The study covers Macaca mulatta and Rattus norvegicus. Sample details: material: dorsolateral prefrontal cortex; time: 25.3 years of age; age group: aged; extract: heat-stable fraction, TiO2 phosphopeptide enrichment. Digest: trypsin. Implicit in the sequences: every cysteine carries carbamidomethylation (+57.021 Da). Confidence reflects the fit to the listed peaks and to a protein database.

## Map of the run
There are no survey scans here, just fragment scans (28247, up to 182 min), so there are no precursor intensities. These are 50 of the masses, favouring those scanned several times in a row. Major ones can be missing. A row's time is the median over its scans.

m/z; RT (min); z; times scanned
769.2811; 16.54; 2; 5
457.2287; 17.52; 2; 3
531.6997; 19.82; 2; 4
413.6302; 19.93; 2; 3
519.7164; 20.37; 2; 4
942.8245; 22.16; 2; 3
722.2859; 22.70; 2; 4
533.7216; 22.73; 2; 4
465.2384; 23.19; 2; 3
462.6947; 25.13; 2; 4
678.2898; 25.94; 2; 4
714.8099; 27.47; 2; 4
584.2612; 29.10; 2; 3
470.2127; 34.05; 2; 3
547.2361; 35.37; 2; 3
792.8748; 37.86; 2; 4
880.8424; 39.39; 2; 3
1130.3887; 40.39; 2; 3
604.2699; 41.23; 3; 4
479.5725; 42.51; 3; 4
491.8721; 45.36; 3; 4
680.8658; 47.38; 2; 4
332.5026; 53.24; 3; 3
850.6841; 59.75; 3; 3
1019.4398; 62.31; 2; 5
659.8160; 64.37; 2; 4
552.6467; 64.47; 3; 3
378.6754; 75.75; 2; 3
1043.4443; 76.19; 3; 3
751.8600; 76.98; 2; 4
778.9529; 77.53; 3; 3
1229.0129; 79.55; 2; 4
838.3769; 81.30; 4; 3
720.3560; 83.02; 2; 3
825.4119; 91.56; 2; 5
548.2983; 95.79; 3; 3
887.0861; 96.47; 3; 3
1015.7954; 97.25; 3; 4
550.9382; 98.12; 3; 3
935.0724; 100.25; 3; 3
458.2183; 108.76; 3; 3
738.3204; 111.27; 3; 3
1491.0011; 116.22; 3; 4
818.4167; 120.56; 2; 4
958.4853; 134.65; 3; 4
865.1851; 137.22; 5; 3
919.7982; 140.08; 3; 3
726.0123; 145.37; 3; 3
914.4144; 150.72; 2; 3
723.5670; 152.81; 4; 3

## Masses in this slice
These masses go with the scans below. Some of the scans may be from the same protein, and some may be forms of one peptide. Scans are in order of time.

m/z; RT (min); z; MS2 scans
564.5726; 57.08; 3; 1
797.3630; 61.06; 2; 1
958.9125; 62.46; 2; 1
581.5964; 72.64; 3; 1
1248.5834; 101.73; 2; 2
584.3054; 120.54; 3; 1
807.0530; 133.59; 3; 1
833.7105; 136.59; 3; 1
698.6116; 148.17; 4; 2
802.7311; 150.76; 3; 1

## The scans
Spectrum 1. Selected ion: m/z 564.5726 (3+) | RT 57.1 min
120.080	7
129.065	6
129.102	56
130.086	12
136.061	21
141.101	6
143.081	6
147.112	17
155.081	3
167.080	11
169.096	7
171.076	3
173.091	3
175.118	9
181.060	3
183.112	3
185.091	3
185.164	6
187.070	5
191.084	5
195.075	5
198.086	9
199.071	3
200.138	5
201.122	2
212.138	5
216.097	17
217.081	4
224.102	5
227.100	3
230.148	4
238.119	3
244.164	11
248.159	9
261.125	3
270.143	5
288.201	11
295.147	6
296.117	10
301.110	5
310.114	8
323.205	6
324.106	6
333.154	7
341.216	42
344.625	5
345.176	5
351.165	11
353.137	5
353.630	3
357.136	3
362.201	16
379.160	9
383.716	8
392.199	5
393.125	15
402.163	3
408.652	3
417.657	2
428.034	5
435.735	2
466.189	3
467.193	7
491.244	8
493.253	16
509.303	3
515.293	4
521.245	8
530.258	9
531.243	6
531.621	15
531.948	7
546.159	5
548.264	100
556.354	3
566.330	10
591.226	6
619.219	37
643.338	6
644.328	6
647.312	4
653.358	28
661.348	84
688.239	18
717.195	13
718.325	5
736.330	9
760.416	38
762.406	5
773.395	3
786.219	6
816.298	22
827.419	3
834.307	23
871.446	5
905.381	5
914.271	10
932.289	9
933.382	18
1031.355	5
Call: S(+79.97)RS(+79.97)PESQVIGENTK - 99%
Explained peaks: 548.264 is y5, 661.348 is y6, 129.102 is y1-H2O, 341.216 is int(QVI), 760.416 is y7, 619.219 is b5-H3PO4, 834.307 is b7-H3PO4, 933.382 is b8-H3PO4, 147.112 is y1, 216.097 is int(SQ), 362.201 is y3, 393.125 is b3-H3PO4, 717.195 is b5, 130.086 is y1-NH3, 914.271 is b7-H2O, 198.086 is int(SQ-H2O), 248.159 is y2, 530.258 is y5-H2O, 932.289 is b7, 310.114 is b5-H3PO4^2, 491.244 is y4, 467.193 is b8-H3PO4^2, 324.106 is b2, 643.338 is y6-H2O, 786.219 is b6-H2O, 531.243 is y5-NH3, 187.070 is int(GE), 345.176 is y3-NH3, 871.446 is y8-NH3, 1031.355 is b8, 301.110 is int(GEN), 230.148 is y2-H2O, 217.081 is int(ES), 353.630 is b6-H3PO4^2, 227.100 is int(PE), 199.071 is int(ES-H2O), 173.091 is y3-NH3^2, 417.657 is b7-H3PO4^2, 435.735 is y8-H2O^2

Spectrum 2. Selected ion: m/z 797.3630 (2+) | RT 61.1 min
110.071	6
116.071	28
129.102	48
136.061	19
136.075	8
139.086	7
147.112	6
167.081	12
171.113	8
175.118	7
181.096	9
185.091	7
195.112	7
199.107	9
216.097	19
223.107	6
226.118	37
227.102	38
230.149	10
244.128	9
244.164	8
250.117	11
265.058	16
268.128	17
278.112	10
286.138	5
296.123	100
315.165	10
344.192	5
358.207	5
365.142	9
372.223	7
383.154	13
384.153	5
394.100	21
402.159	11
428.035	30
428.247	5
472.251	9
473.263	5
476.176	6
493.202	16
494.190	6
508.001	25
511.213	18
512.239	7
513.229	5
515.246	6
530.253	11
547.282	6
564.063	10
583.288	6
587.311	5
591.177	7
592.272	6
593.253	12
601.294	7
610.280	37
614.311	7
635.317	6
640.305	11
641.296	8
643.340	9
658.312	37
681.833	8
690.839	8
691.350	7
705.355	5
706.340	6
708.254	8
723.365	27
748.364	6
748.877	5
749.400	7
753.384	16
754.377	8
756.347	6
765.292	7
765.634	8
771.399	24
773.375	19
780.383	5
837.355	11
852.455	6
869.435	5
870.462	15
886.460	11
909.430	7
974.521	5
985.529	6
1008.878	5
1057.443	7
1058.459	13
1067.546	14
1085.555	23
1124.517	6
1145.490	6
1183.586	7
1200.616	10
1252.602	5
Call: S(+79.97)PESQVIGENTKQP - 99%
Explained peaks: 296.123 is b3-H3PO4, 227.102 is y2-NH3, 226.118 is y2-H2O, 610.280 is b6-H3PO4, 116.071 is y1, 723.365 is b7-H3PO4, 394.100 is b3, 773.375 is y7, 511.213 is b5-H3PO4, 265.058 is b2, 383.154 is b4-H3PO4, 167.081 is b2-H3PO4, 402.159 is int(GENT), 886.460 is y8, 315.165 is int(SQV), 1200.616 is y11, 244.128 is y2, 472.251 is int(NTKQ), 708.254 is b6, 690.839 is b13-H3PO4^2, 372.223 is y3, 1183.586 is y11-NH3, 909.430 is b9-H3PO4, 591.177 is b5-H2O, 985.529 is y9, 748.364 is parent-H3PO4^2, 756.347 is y7-NH3, 1124.517 is b11-H3PO4, 358.207 is int(TKQ), 587.311 is y5, 869.435 is y8-NH3, 344.192 is int(NTK), 705.355 is y13-NH3^2, 428.247 is int(SQVI), 1252.602 is b12-H3PO4, 780.383 is b8-H3PO4

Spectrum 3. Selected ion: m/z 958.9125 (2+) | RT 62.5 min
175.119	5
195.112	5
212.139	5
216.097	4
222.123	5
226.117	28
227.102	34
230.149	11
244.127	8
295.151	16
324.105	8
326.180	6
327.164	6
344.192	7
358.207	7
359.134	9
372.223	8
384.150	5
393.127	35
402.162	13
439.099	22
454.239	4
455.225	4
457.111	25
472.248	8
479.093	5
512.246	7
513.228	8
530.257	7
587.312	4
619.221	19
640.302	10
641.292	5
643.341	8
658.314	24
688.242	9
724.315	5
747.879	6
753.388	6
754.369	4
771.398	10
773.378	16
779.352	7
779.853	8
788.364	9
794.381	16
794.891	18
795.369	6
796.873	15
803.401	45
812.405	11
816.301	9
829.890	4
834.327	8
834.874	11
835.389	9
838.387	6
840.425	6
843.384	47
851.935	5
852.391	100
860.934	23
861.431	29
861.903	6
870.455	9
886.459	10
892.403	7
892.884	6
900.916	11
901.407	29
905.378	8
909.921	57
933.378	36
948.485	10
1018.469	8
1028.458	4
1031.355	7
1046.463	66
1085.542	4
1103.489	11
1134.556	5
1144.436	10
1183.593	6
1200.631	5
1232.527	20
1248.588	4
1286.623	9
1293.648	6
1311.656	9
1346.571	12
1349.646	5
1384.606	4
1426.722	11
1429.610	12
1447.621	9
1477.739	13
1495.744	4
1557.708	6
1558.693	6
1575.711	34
Against scan 1, this peptide measures about 225.11 Da heavier. Recurring here: that scan's b2 and b8. Shifted by that mass: that scan's y1 to 372.223 (y3 here), y3 to 587.312 (y5 here), y5 to 773.378 (y7 here), y6 to 886.459 (y8 here).
Call: S(+79.97)RS(+79.97)PESQVIGENTKQP - 99%
Explained peaks: 852.391 is b15-H3PO4^2, 1046.463 is b9-H3PO4, 909.921 is parent-H3PO4^2, 933.378 is b8-H3PO4, 393.127 is b3-H3PO4, 227.102 is y2-NH3, 1575.711 is b14-H3PO4, 226.117 is y2-H2O, 1232.527 is b11-H3PO4, 619.221 is b5-H3PO4, 773.378 is y7, 402.162 is int(GENT), 1346.571 is b12-H3PO4, 1426.722 is y13, 230.149 is int(TK), 1103.489 is b10-H3PO4, 1144.436 is b9, 886.459 is y8, 1311.656 is y12-H2O, 788.364 is b14-H3PO4^2, 1447.621 is b13-H3PO4, 372.223 is y3, 324.105 is b2, 472.248 is int(NTKQ), 244.127 is y2, 358.207 is int(TKQ), 344.192 is int(NTK), 1031.355 is b8, 1183.593 is y11-NH3, 326.180 is int(NTK-H2O), 212.139 is int(TK-H2O), 1200.631 is y11, 724.315 is b13-H3PO4^2, 1495.744 is y14-H3PO4, 587.312 is y5, 216.097 is int(SQ)

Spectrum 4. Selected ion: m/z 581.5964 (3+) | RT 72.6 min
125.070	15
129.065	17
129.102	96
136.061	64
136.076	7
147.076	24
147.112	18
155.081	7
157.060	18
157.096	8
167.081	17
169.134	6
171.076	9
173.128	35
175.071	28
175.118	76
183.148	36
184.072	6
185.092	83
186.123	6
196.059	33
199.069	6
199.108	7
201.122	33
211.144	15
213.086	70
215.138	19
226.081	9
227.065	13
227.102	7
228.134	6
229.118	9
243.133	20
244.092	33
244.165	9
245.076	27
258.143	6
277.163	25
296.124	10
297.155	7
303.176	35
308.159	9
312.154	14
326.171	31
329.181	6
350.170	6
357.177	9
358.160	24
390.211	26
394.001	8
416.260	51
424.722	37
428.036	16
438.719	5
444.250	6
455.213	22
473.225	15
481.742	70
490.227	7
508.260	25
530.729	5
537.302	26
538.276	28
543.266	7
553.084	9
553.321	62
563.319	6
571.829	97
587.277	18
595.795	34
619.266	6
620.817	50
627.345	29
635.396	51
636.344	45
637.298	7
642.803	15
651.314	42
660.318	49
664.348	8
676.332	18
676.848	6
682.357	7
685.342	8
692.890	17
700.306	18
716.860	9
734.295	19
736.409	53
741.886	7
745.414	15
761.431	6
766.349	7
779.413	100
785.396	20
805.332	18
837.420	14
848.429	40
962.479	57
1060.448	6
Call: DPIEDINS(+79.97)PEHIQR - 99%
Explained peaks: 779.413 is y6, 185.092 is a2, 175.118 is y1, 213.086 is b2, 481.742 is y8-H3PO4^2, 553.321 is y4, 962.479 is y8-H3PO4, 416.260 is y3, 660.318 is y11-H3PO4^2, 848.429 is y7-H3PO4, 424.722 is y7-H3PO4^2, 183.148 is int(PI-CO), 303.176 is y2, 595.795 is y10-H3PO4^2, 201.122 is int(DI-CO), 326.171 is b3, 538.276 is y9-H3PO4^2, 245.076 is int(ED), 390.211 is y6^2, 277.163 is y4^2, 358.160 is int(IED), 455.213 is b4, 243.133 is int(IE), 215.138 is int(IE-CO), 700.306 is y11-H2O^2, 587.277 is y9^2, 211.144 is int(PI), 227.065 is int(ED-H2O), 716.860 is y12-H3PO4^2, 229.118 is int(DI), 308.159 is b3-H2O, 664.348 is y5-H2O, 682.357 is y5, 227.102 is int(PE), 199.108 is int(PE-CO), 1060.448 is y8, 228.134 is int(IN), 530.729 is y8^2

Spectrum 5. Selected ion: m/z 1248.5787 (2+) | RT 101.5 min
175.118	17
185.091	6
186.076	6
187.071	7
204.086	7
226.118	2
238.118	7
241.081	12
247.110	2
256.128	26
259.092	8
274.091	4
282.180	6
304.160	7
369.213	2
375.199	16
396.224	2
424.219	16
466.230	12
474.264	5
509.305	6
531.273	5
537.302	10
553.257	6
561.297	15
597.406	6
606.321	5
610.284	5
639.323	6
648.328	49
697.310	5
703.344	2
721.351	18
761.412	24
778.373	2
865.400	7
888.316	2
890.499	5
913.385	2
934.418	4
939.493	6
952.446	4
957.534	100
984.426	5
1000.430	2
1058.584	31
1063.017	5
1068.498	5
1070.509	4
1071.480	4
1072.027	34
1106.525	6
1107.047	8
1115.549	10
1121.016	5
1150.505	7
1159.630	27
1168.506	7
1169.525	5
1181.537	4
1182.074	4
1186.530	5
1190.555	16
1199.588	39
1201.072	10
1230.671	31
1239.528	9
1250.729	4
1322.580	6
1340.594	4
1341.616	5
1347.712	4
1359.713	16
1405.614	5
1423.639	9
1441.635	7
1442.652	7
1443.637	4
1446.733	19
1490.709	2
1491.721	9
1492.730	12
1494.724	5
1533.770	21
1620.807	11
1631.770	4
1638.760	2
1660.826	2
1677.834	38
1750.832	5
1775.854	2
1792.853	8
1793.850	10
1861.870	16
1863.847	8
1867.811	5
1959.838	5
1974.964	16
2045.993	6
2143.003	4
Call: PASPALS(+79.97)DGSSSEATTPVISSVAER - 90%
Explained peaks: 957.534 is y9, 648.328 is y6, 1199.588 is parent-H3PO4^2, 1677.834 is y17, 1072.027 is y22-H3PO4^2, 1230.671 is y12, 1058.584 is y10, 1159.630 is y11, 256.128 is b3, 761.412 is y7, 1533.770 is y15, 1446.733 is y14, 721.351 is b8-H3PO4, 175.118 is y1, 424.219 is b5, 1974.964 is y20-H3PO4, 1861.870 is y19-H3PO4, 375.199 is y3, 1359.713 is y13, 561.297 is y5, 1620.807 is y16, 1793.850 is y18 M+1, 1115.549 is y23-H3PO4^2, 537.302 is b6, 1792.853 is y18, 865.400 is b10-H3PO4, 1168.506 is b13-H3PO4, 238.118 is b3-H2O, 1441.635 is b16-H3PO4, 304.160 is y2, 282.180 is int(PAL), 509.305 is a6, 2045.993 is y21-H3PO4, 185.091 is int(SP), 1959.838 is y19, 1750.832 is b19-H3PO4, 474.264 is y4, 606.321 is b7-H3PO4, 1121.016 is y22^2, 1340.594 is b15-H3PO4, 778.373 is b9-H3PO4, 396.224 is a5, 369.213 is int(SPAL)

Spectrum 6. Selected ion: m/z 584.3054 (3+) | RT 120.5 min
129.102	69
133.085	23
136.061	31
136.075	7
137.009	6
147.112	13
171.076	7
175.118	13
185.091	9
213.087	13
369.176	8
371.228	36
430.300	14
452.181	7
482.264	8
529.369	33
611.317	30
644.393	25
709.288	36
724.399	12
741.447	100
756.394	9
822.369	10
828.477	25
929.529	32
Call: AKNS(+79.97)DLLTSPDVGLLK - 99%
Explained peaks: 741.447 is y7, 129.102 is y1-H2O, 371.228 is y7^2, 709.288 is b6, 529.369 is y5, 929.529 is y9, 611.317 is b6-H3PO4, 828.477 is y8, 644.393 is y6, 430.300 is y4, 213.087 is int(PD), 147.112 is y1, 724.399 is b7-H3PO4, 822.369 is b7, 185.091 is int(SP), 369.176 is int(PDVG)

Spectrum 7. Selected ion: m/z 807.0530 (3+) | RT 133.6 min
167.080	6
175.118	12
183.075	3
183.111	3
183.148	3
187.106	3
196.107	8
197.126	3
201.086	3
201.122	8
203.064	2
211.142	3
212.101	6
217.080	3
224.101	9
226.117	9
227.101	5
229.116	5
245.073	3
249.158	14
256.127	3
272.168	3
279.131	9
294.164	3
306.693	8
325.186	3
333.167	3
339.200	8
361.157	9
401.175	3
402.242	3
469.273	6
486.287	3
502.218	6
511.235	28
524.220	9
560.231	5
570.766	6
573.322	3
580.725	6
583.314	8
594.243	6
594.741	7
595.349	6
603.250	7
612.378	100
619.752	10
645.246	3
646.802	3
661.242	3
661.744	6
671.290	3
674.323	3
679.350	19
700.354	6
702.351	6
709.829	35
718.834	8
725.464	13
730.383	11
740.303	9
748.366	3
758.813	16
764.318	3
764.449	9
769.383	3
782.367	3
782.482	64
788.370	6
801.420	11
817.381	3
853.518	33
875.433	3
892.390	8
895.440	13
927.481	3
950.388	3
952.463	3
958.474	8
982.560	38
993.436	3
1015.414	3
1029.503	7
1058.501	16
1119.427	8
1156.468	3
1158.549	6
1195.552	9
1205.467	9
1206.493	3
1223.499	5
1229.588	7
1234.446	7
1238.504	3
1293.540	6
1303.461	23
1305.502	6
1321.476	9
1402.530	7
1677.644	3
Call: QGWRPS(+79.97)SQEDSVEAGLPLQVR - 45%; alternatively QGWRPSS(+79.97)QEDSVEAGLPLQVR - 40%
Same sequence; the site is what is uncertain.
Explained peaks, taking the likeliest candidate: 612.378 is y5, 782.482 is y7, 982.560 is y9, 853.518 is y8, 511.235 is b4-NH3, 725.464 is y6, 175.118 is y1, 1321.476 is b11-NH3, 306.693 is y5^2, 339.200 is int(PLQ), 1119.427 is b9-NH3, 1234.446 is b10-NH3, 595.349 is y5-NH3, 1677.644 is b15-NH3, 661.242 is b11-NH3^2, 402.242 is y3

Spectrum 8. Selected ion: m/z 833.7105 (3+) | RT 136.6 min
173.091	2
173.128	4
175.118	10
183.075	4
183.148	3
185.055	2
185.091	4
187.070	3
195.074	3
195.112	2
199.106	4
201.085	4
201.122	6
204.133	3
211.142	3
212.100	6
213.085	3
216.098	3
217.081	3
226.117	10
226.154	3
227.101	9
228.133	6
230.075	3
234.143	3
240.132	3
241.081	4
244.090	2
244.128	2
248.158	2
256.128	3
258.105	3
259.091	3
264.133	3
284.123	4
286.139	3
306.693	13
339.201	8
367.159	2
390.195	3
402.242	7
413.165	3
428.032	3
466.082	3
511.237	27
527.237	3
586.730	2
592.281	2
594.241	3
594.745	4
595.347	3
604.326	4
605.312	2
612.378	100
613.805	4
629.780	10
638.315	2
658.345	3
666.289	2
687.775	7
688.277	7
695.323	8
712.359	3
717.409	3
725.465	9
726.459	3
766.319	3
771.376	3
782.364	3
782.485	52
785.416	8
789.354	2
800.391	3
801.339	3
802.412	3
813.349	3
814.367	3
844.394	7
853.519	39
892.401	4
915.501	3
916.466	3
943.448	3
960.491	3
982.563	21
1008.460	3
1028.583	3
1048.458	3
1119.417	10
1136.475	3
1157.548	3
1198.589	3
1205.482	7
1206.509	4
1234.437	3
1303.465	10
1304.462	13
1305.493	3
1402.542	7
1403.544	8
Call: QGWRPSS(+79.97)QEDS(+79.97)VEAGLPLQVR - 85%
Explained peaks: 612.378 is y5, 782.485 is y7, 853.519 is y8, 511.237 is b4-NH3, 982.563 is y9, 306.693 is y5^2, 175.118 is y1, 1119.417 is b9-NH3, 725.465 is y6, 339.201 is int(PLQ), 695.323 is b6-NH3, 402.242 is y3, 228.133 is int(QV), 183.075 is int(EA-H2O), 201.085 is int(EA), 185.091 is int(PS), 211.142 is int(LP), 1234.437 is b10-NH3, 183.148 is int(LP-CO), 258.105 is int(QE), 595.347 is y5-NH3, 173.091 is int(EA-CO)

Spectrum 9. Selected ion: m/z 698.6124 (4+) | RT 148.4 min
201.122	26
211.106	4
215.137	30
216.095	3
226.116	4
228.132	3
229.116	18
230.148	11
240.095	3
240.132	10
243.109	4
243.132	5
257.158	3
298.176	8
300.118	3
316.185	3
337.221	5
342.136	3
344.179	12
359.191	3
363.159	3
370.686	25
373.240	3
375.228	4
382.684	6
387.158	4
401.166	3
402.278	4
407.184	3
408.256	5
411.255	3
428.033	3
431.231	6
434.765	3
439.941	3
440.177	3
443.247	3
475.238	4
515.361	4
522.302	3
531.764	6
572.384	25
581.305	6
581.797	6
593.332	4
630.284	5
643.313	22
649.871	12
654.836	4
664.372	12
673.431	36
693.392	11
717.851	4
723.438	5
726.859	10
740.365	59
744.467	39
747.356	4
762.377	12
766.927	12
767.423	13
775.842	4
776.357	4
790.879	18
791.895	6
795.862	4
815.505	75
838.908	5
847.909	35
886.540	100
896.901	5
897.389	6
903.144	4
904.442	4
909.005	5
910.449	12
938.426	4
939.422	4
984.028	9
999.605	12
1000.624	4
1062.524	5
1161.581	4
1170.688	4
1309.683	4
Call: TKEQAS(+79.97)HLGGAVFSGAGNIAAATGLVKR - 99%
Explained peaks: 886.540 is y9, 815.505 is y8, 744.467 is y7, 673.431 is y6, 847.909 is b18-H3PO4^2, 572.384 is y5, 767.423 is y16^2 M+1, 766.927 is y16^2, 762.377 is b16-H3PO4^2, 649.871 is y14^2, 693.392 is y15^2, 230.148 is b2, 726.859 is b15-H3PO4^2, 382.684 is b7-H3PO4^2, 581.305 is b12-H3PO4^2, 531.764 is b11-H3PO4^2, 1062.524 is b11-H3PO4, 408.256 is y8^2, 630.284 is b12^2, 896.901 is b18^2, 909.005 is y20^2, 337.221 is y6^2, 1161.581 is b12-H3PO4, 402.278 is y3, 904.442 is b19-H3PO4^2, 1170.688 is y12, 775.842 is b15^2, 654.836 is b13-H3PO4^2, 243.109 is int(AGN), 515.361 is y4, 359.191 is b3, 216.095 is int(SGA), 434.765 is y9-H2O^2, 228.132 is int(NI)

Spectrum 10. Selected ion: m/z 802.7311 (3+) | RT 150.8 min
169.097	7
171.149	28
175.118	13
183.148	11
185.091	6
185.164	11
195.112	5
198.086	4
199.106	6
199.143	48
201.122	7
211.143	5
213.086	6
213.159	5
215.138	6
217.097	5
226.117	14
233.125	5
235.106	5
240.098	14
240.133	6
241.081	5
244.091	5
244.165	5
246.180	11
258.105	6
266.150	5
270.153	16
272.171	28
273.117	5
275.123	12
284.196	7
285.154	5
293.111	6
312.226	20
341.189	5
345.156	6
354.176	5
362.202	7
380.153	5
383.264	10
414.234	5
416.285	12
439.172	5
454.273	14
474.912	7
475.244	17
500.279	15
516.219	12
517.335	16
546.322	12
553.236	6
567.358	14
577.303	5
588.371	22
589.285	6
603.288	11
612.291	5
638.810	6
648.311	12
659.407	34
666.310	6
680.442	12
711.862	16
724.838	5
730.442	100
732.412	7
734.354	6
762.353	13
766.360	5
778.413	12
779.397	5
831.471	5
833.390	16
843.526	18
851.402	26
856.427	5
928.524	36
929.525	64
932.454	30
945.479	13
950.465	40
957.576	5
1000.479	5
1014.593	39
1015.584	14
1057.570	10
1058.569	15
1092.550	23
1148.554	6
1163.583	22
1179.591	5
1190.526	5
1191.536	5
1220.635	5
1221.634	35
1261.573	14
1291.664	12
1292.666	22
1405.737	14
Call: EQASHLGGAVFS(+79.97)GAGNIAAATGLVK - 99%
Explained peaks: 730.442 is y8, 950.465 is b10, 1014.593 is y11, 659.407 is y7, 932.454 is b10-H2O, 851.402 is b9, 588.371 is y6, 843.526 is y9, 517.335 is y5, 833.390 is b9-H2O, 240.098 is b2-H2O, 762.353 is b8-H2O, 416.285 is y4, 648.311 is b6-H2O, 246.180 is y2, 553.236 is b5, 258.105 is b2, 241.081 is b2-NH3, 285.154 is int(GNI), 957.576 is y10, 612.291 is b13-H3PO4^2

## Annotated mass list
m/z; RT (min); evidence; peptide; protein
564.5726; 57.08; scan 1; S(+79.97)RS(+79.97)PESQVIGENTK; Zinc finger Ran-binding domain-containing protein 2 (A0A1D5Q8F9)
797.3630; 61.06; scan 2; S(+79.97)PESQVIGENTKQP; Zinc finger Ran-binding domain-containing protein 2 (A0A1D5Q8F9)
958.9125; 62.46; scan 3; S(+79.97)RS(+79.97)PESQVIGENTKQP; Zinc finger Ran-binding domain-containing protein 2 (A0A1D5Q8F9)
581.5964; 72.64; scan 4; DPIEDINS(+79.97)PEHIQR; Gabbr2
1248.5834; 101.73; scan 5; PASPALS(+79.97)DGSSSEATTPVISSVAER; -
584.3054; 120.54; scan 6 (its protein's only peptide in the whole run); AKNS(+79.97)DLLTSPDVGLLK; Jun (rests on one peptide)
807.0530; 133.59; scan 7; QGWRPS(+79.97)SQEDSVEAGLPLQVR (site uncertain); CHGA
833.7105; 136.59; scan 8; QGWRPSS(+79.97)QEDS(+79.97)VEAGLPLQVR; CHGA
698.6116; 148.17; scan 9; TKEQAS(+79.97)HLGGAVFSGAGNIAAATGLVKR; Beta-synuclein (A0A8J8Y699)
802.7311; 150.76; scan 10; EQASHLGGAVFS(+79.97)GAGNIAAATGLVK; Beta-synuclein (A0A8J8Y699)

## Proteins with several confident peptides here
- Scans 1, 2 and 3: 3 peptides of Zinc finger Ran-binding domain-containing protein 2 (A0A1D5Q8F9). These scans cover residues 258-273 of its 273 residues.
- Scans 9 and 10: 2 peptides of Beta-synuclein (EGK_17180, A0A8J8Y699). These scans cover residues 59-86 of its 134 residues.